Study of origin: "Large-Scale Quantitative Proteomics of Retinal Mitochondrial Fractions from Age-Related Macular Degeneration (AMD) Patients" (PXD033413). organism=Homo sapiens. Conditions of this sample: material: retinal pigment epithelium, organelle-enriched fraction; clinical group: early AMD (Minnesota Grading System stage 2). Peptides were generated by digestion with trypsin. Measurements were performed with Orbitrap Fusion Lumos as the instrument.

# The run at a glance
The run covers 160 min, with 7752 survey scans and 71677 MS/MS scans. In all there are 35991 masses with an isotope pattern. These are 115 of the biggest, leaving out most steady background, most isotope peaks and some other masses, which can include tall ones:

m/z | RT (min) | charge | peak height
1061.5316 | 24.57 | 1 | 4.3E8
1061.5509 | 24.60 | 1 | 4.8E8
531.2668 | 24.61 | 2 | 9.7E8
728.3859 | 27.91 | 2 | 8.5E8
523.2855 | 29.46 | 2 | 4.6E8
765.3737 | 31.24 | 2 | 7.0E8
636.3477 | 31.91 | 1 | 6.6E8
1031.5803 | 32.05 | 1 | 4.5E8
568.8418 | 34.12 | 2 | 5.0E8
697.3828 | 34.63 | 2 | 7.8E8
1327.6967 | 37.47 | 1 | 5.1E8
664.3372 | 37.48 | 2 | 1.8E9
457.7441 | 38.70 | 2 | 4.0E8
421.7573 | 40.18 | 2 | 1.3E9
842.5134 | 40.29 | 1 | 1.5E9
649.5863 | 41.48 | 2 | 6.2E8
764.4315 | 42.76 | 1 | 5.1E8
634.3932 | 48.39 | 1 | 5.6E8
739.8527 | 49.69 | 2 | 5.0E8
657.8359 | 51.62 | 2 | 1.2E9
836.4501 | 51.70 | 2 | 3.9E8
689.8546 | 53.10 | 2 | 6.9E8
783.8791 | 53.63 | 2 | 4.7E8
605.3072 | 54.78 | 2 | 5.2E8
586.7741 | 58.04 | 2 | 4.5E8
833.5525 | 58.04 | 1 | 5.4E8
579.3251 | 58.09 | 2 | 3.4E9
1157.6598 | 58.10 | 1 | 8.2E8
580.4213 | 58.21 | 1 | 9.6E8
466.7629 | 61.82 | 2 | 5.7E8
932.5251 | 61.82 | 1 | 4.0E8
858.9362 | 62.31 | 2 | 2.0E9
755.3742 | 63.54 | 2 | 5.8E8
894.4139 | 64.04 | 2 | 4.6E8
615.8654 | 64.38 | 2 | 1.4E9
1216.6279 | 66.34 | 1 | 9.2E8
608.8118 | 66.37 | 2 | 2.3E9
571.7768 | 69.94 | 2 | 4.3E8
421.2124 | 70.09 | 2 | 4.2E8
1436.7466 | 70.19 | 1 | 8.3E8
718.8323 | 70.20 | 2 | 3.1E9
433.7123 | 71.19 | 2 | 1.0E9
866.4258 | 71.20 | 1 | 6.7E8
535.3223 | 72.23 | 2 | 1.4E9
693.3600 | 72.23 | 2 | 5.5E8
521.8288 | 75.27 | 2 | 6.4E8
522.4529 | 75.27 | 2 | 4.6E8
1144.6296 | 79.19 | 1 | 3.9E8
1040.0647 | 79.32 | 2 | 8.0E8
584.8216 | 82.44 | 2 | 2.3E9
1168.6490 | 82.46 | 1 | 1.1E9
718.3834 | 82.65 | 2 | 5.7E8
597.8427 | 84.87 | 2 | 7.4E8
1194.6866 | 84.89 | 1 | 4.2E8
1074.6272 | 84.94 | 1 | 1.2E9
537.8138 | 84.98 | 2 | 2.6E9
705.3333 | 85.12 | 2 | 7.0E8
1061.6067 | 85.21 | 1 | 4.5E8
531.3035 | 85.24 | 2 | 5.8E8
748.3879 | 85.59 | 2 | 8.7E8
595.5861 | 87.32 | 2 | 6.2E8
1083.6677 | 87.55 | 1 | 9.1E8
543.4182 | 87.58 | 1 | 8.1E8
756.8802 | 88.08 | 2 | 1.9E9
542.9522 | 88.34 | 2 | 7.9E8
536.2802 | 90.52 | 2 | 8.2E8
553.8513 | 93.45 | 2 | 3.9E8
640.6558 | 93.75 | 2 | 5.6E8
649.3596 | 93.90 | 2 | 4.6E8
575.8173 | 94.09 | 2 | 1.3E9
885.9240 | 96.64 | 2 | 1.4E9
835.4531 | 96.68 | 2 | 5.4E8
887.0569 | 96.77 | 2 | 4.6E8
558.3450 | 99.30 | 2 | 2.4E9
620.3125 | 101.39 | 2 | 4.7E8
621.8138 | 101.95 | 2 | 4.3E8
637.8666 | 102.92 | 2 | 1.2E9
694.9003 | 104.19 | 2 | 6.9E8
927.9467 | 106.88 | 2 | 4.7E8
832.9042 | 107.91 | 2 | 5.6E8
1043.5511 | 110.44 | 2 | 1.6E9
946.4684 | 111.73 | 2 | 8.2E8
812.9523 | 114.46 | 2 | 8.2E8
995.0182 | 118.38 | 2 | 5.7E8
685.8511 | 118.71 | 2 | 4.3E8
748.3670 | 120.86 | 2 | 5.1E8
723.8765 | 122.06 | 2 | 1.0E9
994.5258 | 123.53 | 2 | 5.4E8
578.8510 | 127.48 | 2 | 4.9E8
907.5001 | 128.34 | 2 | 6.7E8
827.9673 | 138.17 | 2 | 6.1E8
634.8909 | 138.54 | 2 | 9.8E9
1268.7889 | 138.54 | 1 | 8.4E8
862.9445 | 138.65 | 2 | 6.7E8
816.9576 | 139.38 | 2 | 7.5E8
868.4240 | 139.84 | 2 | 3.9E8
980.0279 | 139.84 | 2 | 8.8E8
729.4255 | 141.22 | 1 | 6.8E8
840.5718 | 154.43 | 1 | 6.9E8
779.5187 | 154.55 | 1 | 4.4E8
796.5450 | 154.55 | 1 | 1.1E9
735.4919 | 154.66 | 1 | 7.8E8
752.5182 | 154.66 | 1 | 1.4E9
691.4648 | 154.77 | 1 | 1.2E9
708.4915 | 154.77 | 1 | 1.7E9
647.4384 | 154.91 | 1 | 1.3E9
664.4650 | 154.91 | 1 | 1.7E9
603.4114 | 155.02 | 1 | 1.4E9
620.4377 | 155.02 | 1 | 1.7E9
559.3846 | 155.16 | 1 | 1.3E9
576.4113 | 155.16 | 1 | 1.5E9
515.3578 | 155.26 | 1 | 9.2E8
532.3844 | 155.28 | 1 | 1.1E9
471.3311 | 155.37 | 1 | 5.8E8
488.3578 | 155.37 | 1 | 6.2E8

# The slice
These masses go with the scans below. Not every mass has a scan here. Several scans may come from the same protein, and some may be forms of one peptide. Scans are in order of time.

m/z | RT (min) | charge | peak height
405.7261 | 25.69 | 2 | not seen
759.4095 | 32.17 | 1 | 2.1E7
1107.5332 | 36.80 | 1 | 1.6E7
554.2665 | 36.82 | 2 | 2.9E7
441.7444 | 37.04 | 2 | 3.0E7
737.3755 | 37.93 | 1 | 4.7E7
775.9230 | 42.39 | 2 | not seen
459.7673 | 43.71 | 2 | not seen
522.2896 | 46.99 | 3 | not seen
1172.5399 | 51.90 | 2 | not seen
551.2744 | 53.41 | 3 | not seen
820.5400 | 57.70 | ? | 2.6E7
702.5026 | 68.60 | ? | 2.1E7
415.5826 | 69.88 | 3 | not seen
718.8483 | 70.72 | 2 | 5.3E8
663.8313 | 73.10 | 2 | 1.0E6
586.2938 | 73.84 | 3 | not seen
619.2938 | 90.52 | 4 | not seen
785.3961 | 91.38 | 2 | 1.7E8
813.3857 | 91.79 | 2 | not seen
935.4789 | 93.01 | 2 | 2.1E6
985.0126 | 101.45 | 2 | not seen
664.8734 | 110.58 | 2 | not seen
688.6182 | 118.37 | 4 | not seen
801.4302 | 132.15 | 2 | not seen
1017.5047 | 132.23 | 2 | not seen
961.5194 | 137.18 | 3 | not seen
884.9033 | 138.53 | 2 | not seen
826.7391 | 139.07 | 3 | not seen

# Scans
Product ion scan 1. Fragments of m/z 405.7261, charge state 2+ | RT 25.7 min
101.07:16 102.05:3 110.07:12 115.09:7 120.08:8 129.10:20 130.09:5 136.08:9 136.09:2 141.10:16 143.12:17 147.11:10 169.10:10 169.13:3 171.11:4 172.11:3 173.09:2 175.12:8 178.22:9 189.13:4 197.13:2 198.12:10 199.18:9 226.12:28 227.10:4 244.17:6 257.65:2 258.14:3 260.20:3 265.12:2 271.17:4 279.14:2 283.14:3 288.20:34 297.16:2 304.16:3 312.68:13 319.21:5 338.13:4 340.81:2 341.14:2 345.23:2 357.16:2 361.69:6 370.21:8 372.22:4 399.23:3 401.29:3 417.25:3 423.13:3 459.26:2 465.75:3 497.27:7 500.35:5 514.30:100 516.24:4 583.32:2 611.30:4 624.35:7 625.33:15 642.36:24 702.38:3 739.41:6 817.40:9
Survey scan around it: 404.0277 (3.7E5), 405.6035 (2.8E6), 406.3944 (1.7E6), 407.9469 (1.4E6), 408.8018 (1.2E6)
Fragment annotation:
| m/z | ion |
|---|---|
| 189.13 | y1 +R(+14.02) |
| 288.20 | y2 +V |
| 417.25 | y3 +E |
| 514.30 | y4 +P |
| 257.65 | y4++ |
| 642.36 | y5 +Q |
| 739.41 | y6 +P |
| 370.21 | y6++ |
| 169.10 | b2 +AP |
| 297.16 | b3 +Q |
| 172.11 | y1-NH3 |
| 271.17 | y2-NH3 |
| 399.23 | y3-H2O |
| 497.27 | y4-NH3 |
| 624.35 | y5-H2O |
| 625.33 | y5-NH3 |
| 312.68 | y5-H2O++ |
| 361.69 | y6-NH3++ |
| 279.14 | b3-H2O |
| 141.10 | a2 |
| 198.12 | internal PQ-CO |
| 226.12 | internal PQ |
| 227.10 | internal PE |
| 101.07 | immonium Q |
| 102.05 | immonium E |
Best match: APQPEVR(+14.02)
Conf.: probable
Also possible: -

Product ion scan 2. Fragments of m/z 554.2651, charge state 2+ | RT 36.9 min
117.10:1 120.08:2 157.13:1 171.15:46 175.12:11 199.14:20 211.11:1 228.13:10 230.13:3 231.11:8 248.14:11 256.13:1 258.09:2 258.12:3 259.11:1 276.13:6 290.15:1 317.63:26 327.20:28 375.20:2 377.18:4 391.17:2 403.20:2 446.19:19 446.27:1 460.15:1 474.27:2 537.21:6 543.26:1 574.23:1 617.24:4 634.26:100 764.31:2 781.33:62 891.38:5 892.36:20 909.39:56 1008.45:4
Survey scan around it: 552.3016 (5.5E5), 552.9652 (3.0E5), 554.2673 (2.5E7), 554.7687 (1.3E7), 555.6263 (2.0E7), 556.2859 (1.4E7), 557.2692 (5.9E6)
Fragment annotation:
| m/z | ion |
|---|---|
| 175.12 | y1 +R |
| 290.15 | y2 +D |
| 377.18 | y3 +S |
| 537.21 | y4 +C(+57.02) |
| 634.26 | y5 +P |
| 317.63 | y5++ |
| 781.33 | y6 +F |
| 391.17 | y6++ |
| 909.39 | y7 +Q |
| 1008.45 | y8 +V |
| 199.14 | b2 +VV |
| 327.20 | b3 +Q |
| 474.27 | b4 +F |
| 617.24 | y5-NH3 |
| 764.31 | y6-NH3 |
| 891.38 | y7-H2O |
| 892.36 | y7-NH3 |
| 446.19 | y7-H2O++ |
| 171.15 | a2 |
| 228.13 | internal VQ |
| 248.14 | internal QF-CO |
| 258.09 | internal PC(+57.02) |
| 276.13 | internal QF |
| 375.20 | internal VQF |
| 460.15 | internal PC(+57.02)SD |
| 120.08 | immonium F |
Best match: VVQFPC(+57.02)SDR
Conf.: secure
Also possible: -

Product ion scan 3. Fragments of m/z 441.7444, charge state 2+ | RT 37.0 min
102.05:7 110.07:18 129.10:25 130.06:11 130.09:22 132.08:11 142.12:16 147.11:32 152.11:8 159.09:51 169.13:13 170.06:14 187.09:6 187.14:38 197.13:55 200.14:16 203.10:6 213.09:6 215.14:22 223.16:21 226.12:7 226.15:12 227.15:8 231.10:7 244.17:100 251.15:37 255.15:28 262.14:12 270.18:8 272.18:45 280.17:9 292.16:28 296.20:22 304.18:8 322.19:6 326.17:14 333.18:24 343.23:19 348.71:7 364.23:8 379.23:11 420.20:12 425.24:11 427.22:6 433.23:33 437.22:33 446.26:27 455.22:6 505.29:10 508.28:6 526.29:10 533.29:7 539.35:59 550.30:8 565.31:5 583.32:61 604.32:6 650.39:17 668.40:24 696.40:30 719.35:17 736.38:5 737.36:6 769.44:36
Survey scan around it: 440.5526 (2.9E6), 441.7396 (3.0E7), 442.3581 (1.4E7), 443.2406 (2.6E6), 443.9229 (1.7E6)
Fragment annotation:
| m/z | ion |
|---|---|
| 147.11 | y1 +K |
| 262.14 | y2 +D |
| 333.18 | y3 +A |
| 446.26 | y4 +I |
| 583.32 | y5 +H |
| 292.16 | y5++ |
| 696.40 | y6 +L |
| 348.71 | y6++ |
| 736.38 | b6 |
| 129.10 | y1-H2O |
| 130.09 | y1-NH3 |
| 565.31 | y5-H2O |
| 272.18 | a2 |
| 433.23 | prec-NH3++ |
| 322.19 | internal HIA |
| 364.23 | internal LHI |
| 110.07 | immonium H |
| 159.09 | immonium W |
Best match: WLHIADK
Conf.: secure
Also possible: -

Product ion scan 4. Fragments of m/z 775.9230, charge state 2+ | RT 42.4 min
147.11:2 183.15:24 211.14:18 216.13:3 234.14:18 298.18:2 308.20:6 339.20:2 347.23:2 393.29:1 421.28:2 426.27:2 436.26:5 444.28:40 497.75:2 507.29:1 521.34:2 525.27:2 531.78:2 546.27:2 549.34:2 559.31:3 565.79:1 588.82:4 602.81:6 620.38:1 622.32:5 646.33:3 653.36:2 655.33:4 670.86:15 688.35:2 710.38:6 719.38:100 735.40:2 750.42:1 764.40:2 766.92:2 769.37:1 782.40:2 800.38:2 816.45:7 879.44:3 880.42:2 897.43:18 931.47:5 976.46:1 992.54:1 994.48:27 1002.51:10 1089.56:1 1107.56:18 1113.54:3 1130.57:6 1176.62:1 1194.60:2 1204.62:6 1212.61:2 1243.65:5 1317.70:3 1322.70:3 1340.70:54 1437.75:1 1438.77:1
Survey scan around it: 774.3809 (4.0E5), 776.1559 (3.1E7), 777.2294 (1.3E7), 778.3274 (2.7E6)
Fragment annotation:
| m/z | ion |
|---|---|
| 147.11 | y1 +K |
| 234.14 | y2 +S |
| 347.23 | y3 +I |
| 444.28 | y4 +P |
| 559.31 | y5 +D |
| 688.35 | y6 +E |
| 816.45 | y7 +K |
| 931.47 | y8 +D |
| 1002.51 | y9 +A |
| 1130.57 | y10 +Q |
| 565.79 | y10++ |
| 1243.65 | y11 +L |
| 622.32 | y11++ |
| 1340.70 | y12 +P |
| 670.86 | y12++ |
| 1437.75 | y13 +P |
| 719.38 | y13++ |
| 211.14 | b2 +IP |
| 308.20 | b3 +P |
| 421.28 | b4 +L |
| 549.34 | b5 +Q |
| 620.38 | b6 +A |
| 735.40 | b7 +D |
| 992.54 | b9 +KE |
| 1107.56 | b10 +D |
| 1204.62 | b11 +P |
| 602.81 | b11++ |
| 1317.70 | b12 +I |
| 216.13 | y2-H2O |
| 426.27 | y4-H2O |
| 1113.54 | y10-NH3 |
| 1322.70 | y12-H2O |
| 710.38 | y13-H2O++ |
| 1089.56 | b10-H2O |
| 183.15 | a2 |
| 393.29 | a4 |
| 521.34 | a5 |
| 1176.62 | a11 |
| 766.92 | prec-H2O++ |
| 298.18 | internal PIS |
| 339.20 | internal PLQ |
| 436.26 | internal PPLQ |
| 507.29 | internal PPLQA |
| 525.27 | internal PLQAD |
| 653.36 | internal PLQADK |
Best match: IPPLQADKEDPISK
Conf.: secure
Also possible: -

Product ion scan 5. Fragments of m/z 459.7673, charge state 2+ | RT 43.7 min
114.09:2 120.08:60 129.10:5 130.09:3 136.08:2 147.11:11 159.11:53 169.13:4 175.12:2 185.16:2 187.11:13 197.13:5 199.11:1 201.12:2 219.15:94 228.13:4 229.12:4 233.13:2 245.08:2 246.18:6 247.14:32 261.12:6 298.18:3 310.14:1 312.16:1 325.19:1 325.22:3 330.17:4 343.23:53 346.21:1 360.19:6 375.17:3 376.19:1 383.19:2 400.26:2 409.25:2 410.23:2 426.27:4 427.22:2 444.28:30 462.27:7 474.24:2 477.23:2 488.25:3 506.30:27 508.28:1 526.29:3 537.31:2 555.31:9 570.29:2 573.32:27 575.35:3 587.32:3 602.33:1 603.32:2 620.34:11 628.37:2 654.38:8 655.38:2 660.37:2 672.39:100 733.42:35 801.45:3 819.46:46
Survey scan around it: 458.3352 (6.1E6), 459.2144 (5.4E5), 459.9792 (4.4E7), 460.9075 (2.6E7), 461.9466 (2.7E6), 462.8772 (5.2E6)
Fragment annotation:
| m/z | ion |
|---|---|
| 147.11 | y1 +K |
| 246.18 | y2 +V |
| 343.23 | y3 +P |
| 444.28 | y4 +T |
| 573.32 | y5 +E |
| 672.39 | y6 +V |
| 819.46 | y7 +F |
| 410.23 | y7++ |
| 247.14 | b2 +VF |
| 346.21 | b3 +V |
| 129.10 | y1-H2O |
| 130.09 | y1-NH3 |
| 325.22 | y3-H2O |
| 426.27 | y4-H2O |
| 555.31 | y5-H2O |
| 654.38 | y6-H2O |
| 801.45 | y7-H2O |
| 219.15 | a2 |
| 169.13 | internal PV-CO |
| 197.13 | internal PV |
| 199.11 | internal TP |
| 201.12 | internal VE-CO |
| 229.12 | internal VE |
| 298.18 | internal TPV |
| 312.16 | internal VET-H2O |
| 330.17 | internal VET |
| 376.19 | internal FVE |
| 427.22 | internal VETP |
| 477.23 | internal FVET |
| 120.08 | immonium F |
Best match: VFVETPVK
Conf.: secure
Also possible: -

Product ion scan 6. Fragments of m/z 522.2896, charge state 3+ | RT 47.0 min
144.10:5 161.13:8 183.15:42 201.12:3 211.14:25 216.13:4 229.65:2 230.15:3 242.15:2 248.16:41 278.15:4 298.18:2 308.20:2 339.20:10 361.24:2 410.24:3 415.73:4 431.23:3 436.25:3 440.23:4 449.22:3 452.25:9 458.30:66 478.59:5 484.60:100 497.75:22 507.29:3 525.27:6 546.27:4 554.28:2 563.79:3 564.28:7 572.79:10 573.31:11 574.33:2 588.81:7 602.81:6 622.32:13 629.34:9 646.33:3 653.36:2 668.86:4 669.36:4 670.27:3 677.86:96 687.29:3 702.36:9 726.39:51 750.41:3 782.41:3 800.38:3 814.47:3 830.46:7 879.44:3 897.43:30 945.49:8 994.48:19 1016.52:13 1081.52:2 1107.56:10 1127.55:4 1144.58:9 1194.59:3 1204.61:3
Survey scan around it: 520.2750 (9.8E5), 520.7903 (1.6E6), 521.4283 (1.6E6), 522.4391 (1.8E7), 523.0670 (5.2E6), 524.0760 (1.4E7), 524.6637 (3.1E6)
Fragment annotation: nothing assigned
Best match: none found

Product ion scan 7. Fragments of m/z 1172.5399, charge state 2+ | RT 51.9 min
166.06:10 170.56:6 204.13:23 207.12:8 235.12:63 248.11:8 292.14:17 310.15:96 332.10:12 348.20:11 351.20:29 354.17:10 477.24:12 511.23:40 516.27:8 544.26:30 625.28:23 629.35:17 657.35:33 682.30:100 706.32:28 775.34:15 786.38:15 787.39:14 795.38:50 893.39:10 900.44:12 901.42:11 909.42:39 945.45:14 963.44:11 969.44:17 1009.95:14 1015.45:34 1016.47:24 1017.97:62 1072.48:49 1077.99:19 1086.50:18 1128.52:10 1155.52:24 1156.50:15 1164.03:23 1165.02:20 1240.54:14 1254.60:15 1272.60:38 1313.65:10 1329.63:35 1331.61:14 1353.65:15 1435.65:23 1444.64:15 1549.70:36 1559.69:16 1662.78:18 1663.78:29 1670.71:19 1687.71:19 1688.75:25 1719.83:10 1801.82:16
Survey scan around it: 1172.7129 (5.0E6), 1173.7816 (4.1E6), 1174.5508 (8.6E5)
Fragment annotation:
| m/z | ion |
|---|---|
| 204.13 | y2 +GK |
| 351.20 | y3 +F |
| 511.23 | y4 +C(+57.02) |
| 625.28 | y5 +N |
| 682.30 | y6 +G |
| 795.38 | y7 +I |
| 909.42 | y8 +N |
| 1329.63 | y12 |
| 1444.64 | y13 +D |
| 1687.71 | y15 +EN |
| 969.44 | y17++ +HI |
| 1017.97 | y18++ +P |
| 1086.50 | y19++ +H |
| 310.15 | b3 +TAH |
| 544.26 | b5 +PH |
| 657.35 | b6 +I |
| 786.38 | b7 +E |
| 900.44 | b8 +N |
| 1015.45 | b9 +D |
| 1072.48 | b10 +G |
| 1272.60 | b12 +TV |
| 1435.65 | b13 +Y |
| 1549.70 | b14 +N |
| 775.34 | b14++ |
| 1662.78 | b15 +I |
| 1719.83 | b16 +G |
| 1670.71 | y15-NH3 |
| 1077.99 | y19-NH3++ |
| 292.14 | b3-H2O |
| 1155.52 | b11-H2O |
| 1156.50 | b11-NH3 |
| 1254.60 | b12-H2O |
| 516.27 | a5 |
| 629.35 | a6 |
| 1164.03 | prec-NH3++ |
| 207.12 | internal HP-CO |
| 235.12 | internal HP |
| 332.10 | internal GNC(+57.02) |
| 348.20 | internal PHI |
| 477.24 | internal PHIE |
| 706.32 | internal PHIEND |
| 1663.78 | b15 isotope |
Best match: TAHPHIENDGTVYNIGNC(+57.02)FGK
Conf.: secure
Also possible: -

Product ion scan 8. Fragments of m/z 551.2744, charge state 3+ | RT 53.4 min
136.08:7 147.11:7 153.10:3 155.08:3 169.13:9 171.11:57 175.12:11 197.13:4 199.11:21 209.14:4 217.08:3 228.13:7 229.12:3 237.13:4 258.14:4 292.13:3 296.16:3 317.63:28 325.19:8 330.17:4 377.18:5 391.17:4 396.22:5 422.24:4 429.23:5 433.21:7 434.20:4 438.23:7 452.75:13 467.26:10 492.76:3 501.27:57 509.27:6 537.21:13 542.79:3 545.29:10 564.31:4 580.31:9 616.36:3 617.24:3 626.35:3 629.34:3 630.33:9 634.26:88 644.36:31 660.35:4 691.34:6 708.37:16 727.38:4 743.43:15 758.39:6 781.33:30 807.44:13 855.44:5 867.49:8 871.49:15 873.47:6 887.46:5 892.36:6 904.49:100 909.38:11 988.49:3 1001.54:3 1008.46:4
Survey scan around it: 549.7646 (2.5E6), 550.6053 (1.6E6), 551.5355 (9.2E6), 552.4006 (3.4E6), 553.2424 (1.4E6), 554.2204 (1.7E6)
Compared with scan 2, the neutral mass is about 544.29 Da heavier. Recurring here: that scan's y3, y4, y5, y5++, y6, y6++, y7 and y8. Moved by the same mass: that scan's b2 to 743.43 (b7 here), b3 to 871.49 (b8 here).
Fragment annotation:
| m/z | ion |
|---|---|
| 175.12 | y1 +R |
| 377.18 | y3 +SD |
| 537.21 | y4 +C(+57.02) |
| 634.26 | y5 +P |
| 317.63 | y5++ |
| 781.33 | y6 +F |
| 391.17 | y6++ |
| 909.38 | y7 +Q |
| 1008.46 | y8 +V |
| 545.29 | b5 |
| 644.36 | b6 +V |
| 743.43 | b7 +V |
| 871.49 | b8 +Q |
| 617.24 | y5-NH3 |
| 892.36 | y7-NH3 |
| 199.11 | b2-NH3 |
| 626.35 | b6-H2O |
| 616.36 | a6 |
| 217.08 | internal SE |
| 228.13 | internal VQ |
| 330.17 | internal SEI |
| 429.23 | internal SEIV |
Best match: SKSEIVVQFPC(+57.02)SDR
Conf.: secure
Also possible: -

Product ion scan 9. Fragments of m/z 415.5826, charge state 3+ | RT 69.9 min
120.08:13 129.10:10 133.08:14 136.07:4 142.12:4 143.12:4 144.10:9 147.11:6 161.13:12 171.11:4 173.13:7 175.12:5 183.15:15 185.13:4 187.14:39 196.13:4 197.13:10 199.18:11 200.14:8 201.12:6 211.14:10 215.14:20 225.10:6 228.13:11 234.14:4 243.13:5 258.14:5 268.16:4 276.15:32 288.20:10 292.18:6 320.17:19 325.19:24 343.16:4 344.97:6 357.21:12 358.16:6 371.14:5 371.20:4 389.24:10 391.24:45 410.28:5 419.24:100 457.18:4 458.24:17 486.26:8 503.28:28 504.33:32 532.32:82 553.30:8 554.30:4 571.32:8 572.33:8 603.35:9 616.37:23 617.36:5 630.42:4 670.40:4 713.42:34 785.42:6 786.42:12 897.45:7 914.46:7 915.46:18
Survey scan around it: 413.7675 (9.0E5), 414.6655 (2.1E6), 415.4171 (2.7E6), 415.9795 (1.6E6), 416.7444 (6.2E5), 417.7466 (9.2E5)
Fragment annotation: nothing assigned
Best match: unassigned

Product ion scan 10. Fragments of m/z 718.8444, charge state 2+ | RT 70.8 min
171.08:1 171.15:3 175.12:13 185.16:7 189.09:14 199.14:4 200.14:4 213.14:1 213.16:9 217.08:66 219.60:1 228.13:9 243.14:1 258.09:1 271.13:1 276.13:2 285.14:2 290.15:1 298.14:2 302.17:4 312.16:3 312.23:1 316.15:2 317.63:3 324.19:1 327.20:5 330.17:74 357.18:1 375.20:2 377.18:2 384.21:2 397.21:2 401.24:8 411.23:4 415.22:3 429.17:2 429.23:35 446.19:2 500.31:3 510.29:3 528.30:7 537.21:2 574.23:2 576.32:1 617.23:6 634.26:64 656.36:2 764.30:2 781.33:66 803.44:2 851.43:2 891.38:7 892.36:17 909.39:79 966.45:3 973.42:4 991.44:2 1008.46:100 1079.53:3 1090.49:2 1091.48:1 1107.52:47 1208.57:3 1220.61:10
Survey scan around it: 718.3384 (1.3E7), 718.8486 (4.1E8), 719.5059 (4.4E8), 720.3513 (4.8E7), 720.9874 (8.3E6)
Compared with scan 8, this peptide measures about 215.13 Da lighter. Recurring here: scan 8's y1, y3, y4, y5, y6, y7 and y8. Shifted by that mass: that scan's b5 to 330.17 (b3 here), b6 to 429.23 (b4 here), b7 to 528.30 (b5 here), b8 to 656.36 (b6 here).
Fragment annotation:
| m/z | ion |
|---|---|
| 175.12 | y1 +R |
| 290.15 | y2 +D |
| 377.18 | y3 +S |
| 537.21 | y4 +C(+57.02) |
| 634.26 | y5 +P |
| 781.33 | y6 +F |
| 909.39 | y7 +Q |
| 1008.46 | y8 +V |
| 1107.52 | y9 +V |
| 1220.61 | y10 +I |
| 217.08 | b2 +SE |
| 330.17 | b3 +I |
| 429.23 | b4 +V |
| 528.30 | b5 +V |
| 656.36 | b6 +Q |
| 803.44 | b7 +F |
| 617.23 | y5-NH3 |
| 764.30 | y6-NH3 |
| 891.38 | y7-H2O |
| 892.36 | y7-NH3 |
| 446.19 | y7-H2O++ |
| 1090.49 | y9-NH3 |
| 312.16 | b3-H2O |
| 411.23 | b4-H2O |
| 510.29 | b5-H2O |
| 189.09 | a2 |
| 302.17 | a3 |
| 401.24 | a4 |
| 500.31 | a5 |
| 171.15 | internal VV-CO |
| 185.16 | internal IV-CO |
| 199.14 | internal VV |
| 200.14 | internal VQ-CO |
| 213.16 | internal IV |
| 228.13 | internal VQ |
| 243.14 | internal EI |
| 258.09 | internal PC(+57.02) |
| 276.13 | internal QF |
| 312.23 | internal IVV |
| 327.20 | internal VVQ |
| 375.20 | internal VQF |
Best match: SEIVVQFPC(+57.02)SDR
Conf.: secure
Also possible: -

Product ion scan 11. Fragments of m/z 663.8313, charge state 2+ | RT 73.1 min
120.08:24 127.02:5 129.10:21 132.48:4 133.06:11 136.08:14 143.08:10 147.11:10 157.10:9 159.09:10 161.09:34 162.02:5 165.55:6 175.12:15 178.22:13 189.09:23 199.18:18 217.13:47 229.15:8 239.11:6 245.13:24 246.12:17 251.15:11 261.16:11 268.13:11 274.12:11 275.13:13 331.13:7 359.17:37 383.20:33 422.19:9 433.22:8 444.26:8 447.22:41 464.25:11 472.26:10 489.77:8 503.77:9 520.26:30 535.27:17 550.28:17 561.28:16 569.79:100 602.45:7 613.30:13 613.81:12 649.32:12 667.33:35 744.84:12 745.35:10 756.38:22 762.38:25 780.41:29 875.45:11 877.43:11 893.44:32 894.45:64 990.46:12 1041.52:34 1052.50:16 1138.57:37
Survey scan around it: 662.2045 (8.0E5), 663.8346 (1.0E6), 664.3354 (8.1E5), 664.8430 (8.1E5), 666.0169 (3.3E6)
Fragment annotation:
| m/z | ion |
|---|---|
| 133.06 | y1 +N |
| 383.20 | y3 +HI |
| 520.26 | y4 +H |
| 667.33 | y5 +F |
| 780.41 | y6 +L |
| 894.45 | y7 +N |
| 1041.52 | y8 +F |
| 1138.57 | y9 +P |
| 569.79 | y9++ |
| 613.30 | y10++ +S |
| 189.09 | b2 +TS |
| 877.43 | y7-NH3 |
| 561.28 | y9-NH3++ |
| 268.13 | b3-H2O |
| 161.09 | a2 |
| 217.13 | internal PF-CO |
| 245.13 | internal PF |
| 251.15 | internal HI |
| 261.16 | internal LF |
| 275.13 | internal HH |
| 359.17 | internal PFN |
| 422.19 | internal FHH |
| 535.27 | internal LFHH |
| 756.38 | internal PFNLFH |
| 120.08 | immonium F |
Best match: TSPFNLFHHIN
Conf.: secure
Also possible: -

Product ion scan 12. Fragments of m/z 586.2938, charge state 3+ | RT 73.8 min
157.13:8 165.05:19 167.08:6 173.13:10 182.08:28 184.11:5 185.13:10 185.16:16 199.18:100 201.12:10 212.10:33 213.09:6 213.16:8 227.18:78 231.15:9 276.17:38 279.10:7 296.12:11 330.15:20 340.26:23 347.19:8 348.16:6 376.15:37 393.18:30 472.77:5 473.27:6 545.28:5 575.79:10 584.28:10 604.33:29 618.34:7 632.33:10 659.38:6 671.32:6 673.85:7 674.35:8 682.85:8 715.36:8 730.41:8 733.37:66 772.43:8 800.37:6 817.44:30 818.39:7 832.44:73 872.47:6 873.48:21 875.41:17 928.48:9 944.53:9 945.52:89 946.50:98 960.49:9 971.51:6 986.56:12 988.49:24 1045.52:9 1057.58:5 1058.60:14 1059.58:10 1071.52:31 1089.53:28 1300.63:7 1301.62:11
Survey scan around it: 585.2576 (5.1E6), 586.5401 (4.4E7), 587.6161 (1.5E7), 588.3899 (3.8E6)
Fragment annotation:
| m/z | ion |
|---|---|
| 182.08 | y1 +Y |
| 296.12 | y2 +N |
| 393.18 | y3 +P |
| 276.17 | b2 +FK |
| 575.79 | b10++ |
| 632.33 | b11++ +L |
| 682.85 | b12++ +T |
| 279.10 | y2-NH3 |
| 376.15 | y3-NH3 |
| 673.85 | b12-H2O++ |
| 330.15 | internal PSY-H2O |
| 348.16 | internal PSY |
| 584.28 | internal PSYVH |
| 671.32 | internal PSYVHS |
| 674.35 | b12-H2O++ isotope |
Best match: FKPSYVHSFGLTPNY
Conf.: secure
Also possible: -

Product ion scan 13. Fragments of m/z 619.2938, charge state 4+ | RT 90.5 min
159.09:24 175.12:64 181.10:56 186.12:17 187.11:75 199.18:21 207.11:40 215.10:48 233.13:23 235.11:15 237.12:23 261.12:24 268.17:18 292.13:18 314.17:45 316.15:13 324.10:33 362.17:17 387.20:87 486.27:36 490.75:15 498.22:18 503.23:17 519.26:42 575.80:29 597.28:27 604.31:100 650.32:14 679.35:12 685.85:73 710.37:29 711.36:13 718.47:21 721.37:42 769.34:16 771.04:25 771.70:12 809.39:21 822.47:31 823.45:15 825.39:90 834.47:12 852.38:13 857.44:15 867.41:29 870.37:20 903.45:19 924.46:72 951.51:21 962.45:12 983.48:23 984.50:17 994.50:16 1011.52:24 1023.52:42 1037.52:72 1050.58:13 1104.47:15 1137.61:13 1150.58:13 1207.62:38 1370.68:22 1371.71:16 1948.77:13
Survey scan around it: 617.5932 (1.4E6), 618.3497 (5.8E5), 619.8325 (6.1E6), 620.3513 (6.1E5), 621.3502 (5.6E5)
Fragment annotation:
| m/z | ion |
|---|---|
| 175.12 | y1 +R |
| 387.20 | y3 +PD |
| 486.27 | y4 +V |
| 867.41 | y7 +N(-17.03)HF |
| 490.75 | y8++ +L |
| 1037.52 | y9 +G |
| 519.26 | y9++ |
| 575.80 | y10++ +L |
| 1207.62 | y11 +G |
| 604.31 | y11++ |
| 1370.68 | y12 +Y |
| 685.85 | y12++ |
| 721.37 | y13++ +A |
| 983.48 | y17++ |
| 771.04 | y20+++ +C(+57.02)GK |
| 324.10 | b2 +YC(+57.02) |
| 769.34 | b6 |
| 852.38 | b7-H2O |
| 825.39 | prec+++ |
| 186.12 | internal GK |
| 207.11 | internal YA-CO |
| 233.13 | internal PY-CO |
| 235.11 | internal YA |
| 261.12 | internal PY |
| 292.13 | internal AYG |
| 362.17 | internal PYT |
Best match: YC(+57.02)GKPYTYAYGLGLN(-17.03)HFVPDR
Conf.: favoured
Also possible: -

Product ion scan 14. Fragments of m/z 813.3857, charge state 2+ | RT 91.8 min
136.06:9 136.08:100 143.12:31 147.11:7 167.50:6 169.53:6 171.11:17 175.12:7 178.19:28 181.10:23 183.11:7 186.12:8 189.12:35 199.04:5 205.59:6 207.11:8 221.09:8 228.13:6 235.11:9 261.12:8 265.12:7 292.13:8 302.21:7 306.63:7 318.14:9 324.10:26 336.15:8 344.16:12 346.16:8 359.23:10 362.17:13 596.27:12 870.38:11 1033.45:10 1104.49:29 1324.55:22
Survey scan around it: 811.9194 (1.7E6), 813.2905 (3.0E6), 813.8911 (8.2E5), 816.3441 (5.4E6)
Fragment annotation:
| m/z | ion |
|---|---|
| 189.12 | y2 +GL |
| 302.21 | y3 +L |
| 359.23 | y4 +G |
| 324.10 | b2 +YC(+57.02) |
| 870.38 | b7 |
| 1033.45 | b8 +Y |
| 1104.49 | b9 +A |
| 1324.55 | b11 +YG |
| 171.11 | y2-H2O |
| 186.12 | internal GK |
| 207.11 | internal YA-CO |
| 221.09 | internal YG |
| 228.13 | internal GLG |
| 235.11 | internal YA |
| 261.12 | internal PY |
| 265.12 | internal YT |
| 292.13 | internal AYG |
| 318.14 | internal TYA-H2O |
| 336.15 | internal TYA |
| 344.16 | internal PYT-H2O |
| 346.16 | internal C(+57.02)GK |
| 362.17 | internal PYT |
| 596.27 | internal PYTYA |
| 136.08 | immonium Y |
Best match: YC(+57.02)GKPYTYAYGLGL
Conf.: secure
Also possible: -

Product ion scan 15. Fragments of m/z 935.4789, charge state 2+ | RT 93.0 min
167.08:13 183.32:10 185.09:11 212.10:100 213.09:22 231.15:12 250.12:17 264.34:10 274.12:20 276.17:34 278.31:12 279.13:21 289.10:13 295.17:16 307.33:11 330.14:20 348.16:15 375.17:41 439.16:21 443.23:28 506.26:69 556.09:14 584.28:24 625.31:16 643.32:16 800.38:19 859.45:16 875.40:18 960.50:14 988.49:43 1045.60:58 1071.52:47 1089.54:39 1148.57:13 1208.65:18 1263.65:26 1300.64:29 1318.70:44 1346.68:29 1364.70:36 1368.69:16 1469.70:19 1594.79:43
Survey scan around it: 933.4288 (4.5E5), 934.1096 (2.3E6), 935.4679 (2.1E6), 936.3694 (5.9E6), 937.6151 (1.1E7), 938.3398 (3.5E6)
Compared with scan 12, the neutral mass is about 113.08 Da heavier. The peaks in common include scan 12's b2. Shifted by that mass: scan 12's y1 to 295.17 (y2 here), y3 to 506.26 (y4 here).
Fragment annotation:
| m/z | ion |
|---|---|
| 295.17 | y2 +YI |
| 506.26 | y4 +PN |
| 1148.57 | y10 |
| 1594.79 | y14 |
| 276.17 | b2 +FK |
| 859.45 | b7 |
| 1263.65 | b11 |
| 1364.70 | b12 +T |
| 443.23 | b4-NH3 |
| 1346.68 | b12-H2O |
| 330.14 | internal PSY-H2O |
| 348.16 | internal PSY |
| 375.17 | internal PNY |
| 584.28 | internal PSYVH |
Best match: FKPSYVHSFGLTPNYI
Conf.: probable
Also possible: -

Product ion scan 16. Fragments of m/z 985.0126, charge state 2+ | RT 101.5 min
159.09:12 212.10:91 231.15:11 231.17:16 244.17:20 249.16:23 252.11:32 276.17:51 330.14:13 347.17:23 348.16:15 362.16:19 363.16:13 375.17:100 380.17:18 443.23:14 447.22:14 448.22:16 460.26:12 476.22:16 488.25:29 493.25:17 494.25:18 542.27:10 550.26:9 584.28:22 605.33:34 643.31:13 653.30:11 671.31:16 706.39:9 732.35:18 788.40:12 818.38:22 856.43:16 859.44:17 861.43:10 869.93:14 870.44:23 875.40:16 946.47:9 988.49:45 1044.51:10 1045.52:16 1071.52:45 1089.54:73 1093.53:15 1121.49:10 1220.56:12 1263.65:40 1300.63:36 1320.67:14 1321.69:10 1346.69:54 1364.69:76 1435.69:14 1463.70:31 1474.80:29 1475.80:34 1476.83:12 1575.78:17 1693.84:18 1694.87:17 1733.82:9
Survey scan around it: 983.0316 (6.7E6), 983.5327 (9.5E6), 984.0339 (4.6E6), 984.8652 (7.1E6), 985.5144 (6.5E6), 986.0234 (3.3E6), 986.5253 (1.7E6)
Compared with scan 15, this peptide measures about 99.07 Da heavier. The peaks in common include that scan's b2, b7, b11 and b12. Moved by the same mass: that scan's y4 to 605.33 (y5 here), y14 to 1693.84 (y15 here).
Fragment annotation:
| m/z | ion |
|---|---|
| 231.17 | y2 +IV |
| 605.33 | y5 +PNY |
| 1346.69 | y12 |
| 1693.84 | y15 +PSY |
| 276.17 | b2 +FK |
| 460.26 | b4 +PS |
| 859.44 | b7 +YVH |
| 946.47 | b8 +S |
| 1093.53 | b9 +F |
| 1263.65 | b11 +GL |
| 1364.69 | b12 +T |
| 1575.78 | b14 +PN |
| 788.40 | b14++ |
| 869.93 | b15++ +Y |
| 443.23 | b4-NH3 |
| 861.43 | b15-NH3++ |
| 375.17 | internal PNY |
| 447.22 | internal PSYV |
| 488.25 | internal PNYI |
| 584.28 | internal PSYVH |
| 671.31 | internal PSYVHS |
| 870.44 | b15++ isotope |
Best match: FKPSYVHSFGLTPNYIV
Conf.: secure
Also possible: -

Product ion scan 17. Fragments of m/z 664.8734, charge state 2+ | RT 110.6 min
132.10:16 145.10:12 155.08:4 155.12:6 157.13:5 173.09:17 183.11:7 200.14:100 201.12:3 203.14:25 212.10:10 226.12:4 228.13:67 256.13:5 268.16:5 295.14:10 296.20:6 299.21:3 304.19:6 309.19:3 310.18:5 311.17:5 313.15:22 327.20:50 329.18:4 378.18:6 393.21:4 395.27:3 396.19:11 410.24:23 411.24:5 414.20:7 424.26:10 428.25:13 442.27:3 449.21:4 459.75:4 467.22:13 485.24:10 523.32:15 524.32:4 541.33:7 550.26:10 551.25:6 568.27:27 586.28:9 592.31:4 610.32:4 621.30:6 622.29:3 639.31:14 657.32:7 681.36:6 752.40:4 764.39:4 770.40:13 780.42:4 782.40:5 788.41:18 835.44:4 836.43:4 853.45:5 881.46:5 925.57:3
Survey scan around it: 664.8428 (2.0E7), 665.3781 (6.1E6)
Fragment annotation:
| m/z | ion |
|---|---|
| 132.10 | y1 +I |
| 203.14 | y2 +A |
| 304.19 | y3 +T |
| 788.41 | y8 |
| 228.13 | b2 +NL |
| 327.20 | b3 +V |
| 428.25 | b4 +T |
| 541.33 | b5 +L |
| 770.40 | y8-H2O |
| 309.19 | b3-H2O |
| 310.18 | b3-NH3 |
| 410.24 | b4-H2O |
| 523.32 | b5-H2O |
| 200.14 | a2 |
| 299.21 | a3 |
| 145.10 | internal TA-CO |
| 155.08 | internal TA-H2O |
| 173.09 | internal TA |
| 183.11 | internal VT-H2O |
| 201.12 | internal VT |
| 212.10 | internal PN |
| 295.14 | internal PNT-H2O |
| 313.15 | internal PNT |
| 414.20 | internal PNTT |
| 485.24 | internal PNTTA |
| 586.28 | internal PNTTAT |
Best match: NLVTLPNTTATAI
Conf.: secure
Also possible: -

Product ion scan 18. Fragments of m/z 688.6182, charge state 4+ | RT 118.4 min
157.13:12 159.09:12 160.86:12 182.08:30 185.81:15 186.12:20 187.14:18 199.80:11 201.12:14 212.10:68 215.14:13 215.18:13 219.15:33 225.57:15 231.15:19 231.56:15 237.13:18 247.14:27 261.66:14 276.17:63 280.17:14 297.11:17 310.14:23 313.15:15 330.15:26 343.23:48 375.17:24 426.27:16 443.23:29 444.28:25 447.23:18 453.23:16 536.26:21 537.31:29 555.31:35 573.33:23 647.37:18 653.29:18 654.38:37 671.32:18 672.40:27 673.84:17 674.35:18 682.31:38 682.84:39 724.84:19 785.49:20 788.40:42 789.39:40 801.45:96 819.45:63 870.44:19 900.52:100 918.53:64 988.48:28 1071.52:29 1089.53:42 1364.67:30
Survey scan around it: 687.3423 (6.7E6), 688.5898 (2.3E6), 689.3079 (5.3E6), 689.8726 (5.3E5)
Fragment annotation: nothing assigned
Best match: no reliable match

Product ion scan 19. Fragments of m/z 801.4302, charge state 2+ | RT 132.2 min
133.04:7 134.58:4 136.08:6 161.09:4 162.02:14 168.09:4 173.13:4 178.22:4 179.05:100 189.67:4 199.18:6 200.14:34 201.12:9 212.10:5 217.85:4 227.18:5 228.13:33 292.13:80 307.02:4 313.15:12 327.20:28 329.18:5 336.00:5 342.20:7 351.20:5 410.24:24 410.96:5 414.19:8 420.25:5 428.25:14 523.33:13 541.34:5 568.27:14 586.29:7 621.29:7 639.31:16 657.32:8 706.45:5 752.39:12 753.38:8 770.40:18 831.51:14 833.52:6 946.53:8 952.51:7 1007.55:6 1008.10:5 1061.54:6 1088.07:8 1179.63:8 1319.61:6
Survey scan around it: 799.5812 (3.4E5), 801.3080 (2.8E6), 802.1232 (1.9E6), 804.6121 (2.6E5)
Relative to scan 17, this peptide measures about 273.11 Da heavier. The peaks in common include scan 17's b2, b3, b4 and b5.
Fragment annotation:
| m/z | ion |
|---|---|
| 179.05 | y1 +C(+57.02) |
| 292.13 | y2 +L |
| 228.13 | b2 +NL |
| 327.20 | b3 +V |
| 428.25 | b4 +T |
| 541.34 | b5 +L |
| 410.24 | b4-H2O |
| 523.33 | b5-H2O |
| 1007.55 | b10-H2O |
| 1179.63 | b12-H2O |
| 200.14 | a2 |
| 173.13 | internal VT-CO |
| 199.18 | internal IL-CO |
| 201.12 | internal VT |
| 227.18 | internal IL |
| 313.15 | internal PNT |
| 133.04 | immonium C(cam) |
Best match: NLVTLPNTTATAILC(+57.02)
Conf.: probable
Also possible: -

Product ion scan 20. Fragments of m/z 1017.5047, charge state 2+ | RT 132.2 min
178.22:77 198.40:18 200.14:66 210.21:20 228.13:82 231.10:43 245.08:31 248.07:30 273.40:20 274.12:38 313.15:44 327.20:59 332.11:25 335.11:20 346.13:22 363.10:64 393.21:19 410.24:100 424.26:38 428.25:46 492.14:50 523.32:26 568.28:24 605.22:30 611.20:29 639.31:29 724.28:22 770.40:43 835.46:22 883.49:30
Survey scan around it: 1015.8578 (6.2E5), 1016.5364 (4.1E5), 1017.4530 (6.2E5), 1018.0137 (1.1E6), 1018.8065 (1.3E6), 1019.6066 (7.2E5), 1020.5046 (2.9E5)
Relative to scan 19, the neutral mass is about 432.15 Da heavier. Recurring here: scan 19's b2, b3 and b4. Shifted by that mass: that scan's y1 to 611.20 (y5 here), y2 to 724.28 (y6 here).
Fragment annotation:
| m/z | ion |
|---|---|
| 611.20 | y5 |
| 724.28 | y6 +L |
| 228.13 | b2 +NL |
| 327.20 | b3 +V |
| 428.25 | b4 +T |
| 231.10 | y2-H2O |
| 346.13 | y3-H2O |
| 410.24 | b4-H2O |
| 523.32 | b5-H2O |
| 835.46 | b8-H2O |
| 200.14 | a2 |
| 245.08 | internal DE |
| 248.07 | internal C(+57.02)S |
| 274.12 | internal LC(+57.02) |
| 313.15 | internal PNT |
| 332.11 | internal SDE |
| 363.10 | internal C(+57.02)SD |
| 492.14 | internal C(+57.02)SDE |
Best match: NLVTLPNTTATAILC(+57.02)SDET
Conf.: probable
Also possible: -

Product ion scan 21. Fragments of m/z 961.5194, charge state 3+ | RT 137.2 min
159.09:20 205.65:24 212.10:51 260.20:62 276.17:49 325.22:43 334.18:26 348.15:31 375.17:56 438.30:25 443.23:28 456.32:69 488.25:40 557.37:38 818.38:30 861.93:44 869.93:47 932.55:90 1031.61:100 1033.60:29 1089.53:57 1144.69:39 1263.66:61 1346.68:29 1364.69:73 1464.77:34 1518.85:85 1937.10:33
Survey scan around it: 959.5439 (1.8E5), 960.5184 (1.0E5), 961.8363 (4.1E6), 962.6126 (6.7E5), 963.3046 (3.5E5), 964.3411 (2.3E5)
Relative to scan 16, the neutral mass is about 913.53 Da heavier. Recurring here: that scan's b2, b11, b12 and b15++. Shifted by that mass: that scan's y2 to 1144.69 (y10 here), y5 to 1518.85 (y13 here).
Fragment annotation:
| m/z | ion |
|---|---|
| 260.20 | y2 +KI |
| 456.32 | y4 +PV |
| 557.37 | y5 +T |
| 932.55 | y8 +FVE |
| 1031.61 | y9 +V |
| 1144.69 | y10 +I |
| 1518.85 | y13 +PNY |
| 1937.10 | y17 |
| 276.17 | b2 +FK |
| 1263.66 | b11 |
| 1364.69 | b12 +T |
| 869.93 | b15++ +PNY |
| 443.23 | b4-NH3 |
| 1346.68 | b12-H2O |
| 212.10 | internal PN |
| 325.22 | internal PVK |
| 348.15 | internal PSY |
| 375.17 | internal PNY |
| 488.25 | internal PNYI |
Best match: FKPSYVHSFGLTPNYIVFVETPVKI
Conf.: probable
Also possible: -

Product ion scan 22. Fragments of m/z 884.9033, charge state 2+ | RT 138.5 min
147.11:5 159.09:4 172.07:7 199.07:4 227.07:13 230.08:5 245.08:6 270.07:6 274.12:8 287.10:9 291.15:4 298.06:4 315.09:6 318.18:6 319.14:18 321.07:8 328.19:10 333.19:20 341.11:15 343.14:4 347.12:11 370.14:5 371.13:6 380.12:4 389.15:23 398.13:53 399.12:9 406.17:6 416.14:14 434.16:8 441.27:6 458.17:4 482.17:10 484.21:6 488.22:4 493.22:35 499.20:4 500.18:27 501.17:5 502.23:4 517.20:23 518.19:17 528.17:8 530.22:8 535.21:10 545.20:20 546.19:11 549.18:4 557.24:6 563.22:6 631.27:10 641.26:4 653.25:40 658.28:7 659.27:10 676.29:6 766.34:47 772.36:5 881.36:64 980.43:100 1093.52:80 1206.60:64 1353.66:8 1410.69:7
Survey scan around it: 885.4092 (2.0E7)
Fragment annotation:
| m/z | ion |
|---|---|
| 147.11 | y1 +K |
| 333.19 | y2 +W |
| 493.22 | y3 +C(+57.02) |
| 653.25 | y4 +C(+57.02) |
| 766.34 | y5 +L |
| 881.36 | y6 +D |
| 980.43 | y7 +V |
| 1093.52 | y8 +I |
| 1206.60 | y9 +L |
| 1353.66 | y10 +F |
| 1410.69 | y11 +G |
| 245.08 | b2 +ED |
| 416.14 | b4 +NG |
| 676.29 | b6 +FL |
| 227.07 | b2-H2O |
| 341.11 | b3-H2O |
| 398.13 | b4-H2O |
| 545.20 | b5-H2O |
| 546.19 | b5-NH3 |
| 658.28 | b6-H2O |
| 659.27 | b6-NH3 |
| 772.36 | b7-NH3 |
| 172.07 | internal NG |
| 230.08 | internal DN |
| 287.10 | internal DNG |
| 318.18 | internal GFL |
| 319.14 | internal NGF |
| 321.07 | internal C(+57.02)C(+57.02) |
| 328.19 | internal IVD |
| 389.15 | internal DLC(+57.02) |
| 441.27 | internal LIVD |
| 488.22 | internal VDLC(+57.02) |
| 549.18 | internal DLC(+57.02)C(+57.02) |
| 159.09 | immonium W |
Best match: EDNGFLIVDLC(+57.02)C(+57.02)WK
Conf.: secure
Also possible: -

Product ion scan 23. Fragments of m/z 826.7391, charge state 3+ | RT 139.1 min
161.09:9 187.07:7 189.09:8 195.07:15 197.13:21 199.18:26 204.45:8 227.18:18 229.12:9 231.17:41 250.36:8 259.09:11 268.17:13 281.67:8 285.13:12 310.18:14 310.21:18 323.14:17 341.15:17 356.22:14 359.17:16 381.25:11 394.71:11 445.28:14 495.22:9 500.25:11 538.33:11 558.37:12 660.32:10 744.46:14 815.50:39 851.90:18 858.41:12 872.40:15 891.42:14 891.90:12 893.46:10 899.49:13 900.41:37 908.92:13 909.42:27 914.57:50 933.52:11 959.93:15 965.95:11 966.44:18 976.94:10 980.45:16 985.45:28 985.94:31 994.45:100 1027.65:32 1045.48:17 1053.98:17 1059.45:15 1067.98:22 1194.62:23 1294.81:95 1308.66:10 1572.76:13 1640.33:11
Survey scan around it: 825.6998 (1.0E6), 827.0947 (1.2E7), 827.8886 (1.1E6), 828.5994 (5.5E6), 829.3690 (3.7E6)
Fragment annotation:
| m/z | ion |
|---|---|
| 231.17 | y2 +IV |
| 189.09 | b2 +TS |
| 660.32 | b6 |
| 1194.62 | b10 |
| 1308.66 | b11 +N |
| 1572.76 | b13 +TY |
| 908.92 | b15++ +ED |
| 965.95 | b16++ +N |
| 994.45 | b17++ +G |
| 1067.98 | b18++ +F |
| 900.41 | b15-NH3++ |
| 985.45 | b17-H2O++ |
| 985.94 | b17-NH3++ |
| 1059.45 | b18-NH3++ |
| 161.09 | a2 |
| 359.17 | internal PFN |
| 909.42 | b15++ isotope |
| 966.44 | b16++ isotope |
Best match: TSPFNLFHHINTYEDNGFLIV
Conf.: secure
Also possible: -

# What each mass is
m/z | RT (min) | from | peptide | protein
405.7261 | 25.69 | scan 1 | APQPEVR(+14.02) | RPE65
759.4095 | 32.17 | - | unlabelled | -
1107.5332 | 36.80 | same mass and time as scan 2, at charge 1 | VVQFPC(+57.02)SDR | RPE65
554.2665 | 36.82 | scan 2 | VVQFPC(+57.02)SDR | RPE65
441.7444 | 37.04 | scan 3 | WLHIADK | RPE65
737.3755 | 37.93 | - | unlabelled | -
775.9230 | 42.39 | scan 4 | IPPLQADKEDPISK | RPE65
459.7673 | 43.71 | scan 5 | VFVETPVK | RPE65
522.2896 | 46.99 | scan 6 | unlabelled | -
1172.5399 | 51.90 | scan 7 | TAHPHIENDGTVYNIGNC(+57.02)FGK | RPE65
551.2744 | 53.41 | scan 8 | SKSEIVVQFPC(+57.02)SDR | RPE65
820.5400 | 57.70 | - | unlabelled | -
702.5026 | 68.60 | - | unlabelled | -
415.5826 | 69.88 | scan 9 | unlabelled | -
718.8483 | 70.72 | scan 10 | SEIVVQFPC(+57.02)SDR | RPE65
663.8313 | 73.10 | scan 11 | TSPFNLFHHIN | RPE65
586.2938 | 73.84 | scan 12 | FKPSYVHSFGLTPNY | RPE65
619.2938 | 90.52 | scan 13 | YC(+57.02)GKPYTYAYGLGLN(-17.03)HFVPDR (uncertain) | RPE65, if the peptide is right
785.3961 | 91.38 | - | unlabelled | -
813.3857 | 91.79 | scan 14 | YC(+57.02)GKPYTYAYGLGL | RPE65
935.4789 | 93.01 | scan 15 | FKPSYVHSFGLTPNYI | RPE65
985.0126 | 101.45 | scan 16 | FKPSYVHSFGLTPNYIV | RPE65
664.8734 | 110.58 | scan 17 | NLVTLPNTTATAI | RPE65
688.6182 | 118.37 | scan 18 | unlabelled | -
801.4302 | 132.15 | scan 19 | NLVTLPNTTATAILC(+57.02) | RPE65
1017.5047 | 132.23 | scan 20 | NLVTLPNTTATAILC(+57.02)SDET | RPE65
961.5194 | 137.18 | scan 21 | FKPSYVHSFGLTPNYIVFVETPVKI | RPE65
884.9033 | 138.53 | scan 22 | EDNGFLIVDLC(+57.02)C(+57.02)WK | RPE65
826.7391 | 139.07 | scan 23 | TSPFNLFHHINTYEDNGFLIV | RPE65

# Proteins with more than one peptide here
- Scans 1, 2, 3, 4, 5, 7, 8, 10, 11, 12, 14, 15, 16, 17, 19, 20, 21, 22 and 23: 19 peptides of Retinoid isomerohydrolase (RPE65, Q16518). These scans cover residues 178-198, 209-259, 288-294, 306-332, 360-366, 382-400 and 426-439 of its 533 residues. Scan 13 may belong here too.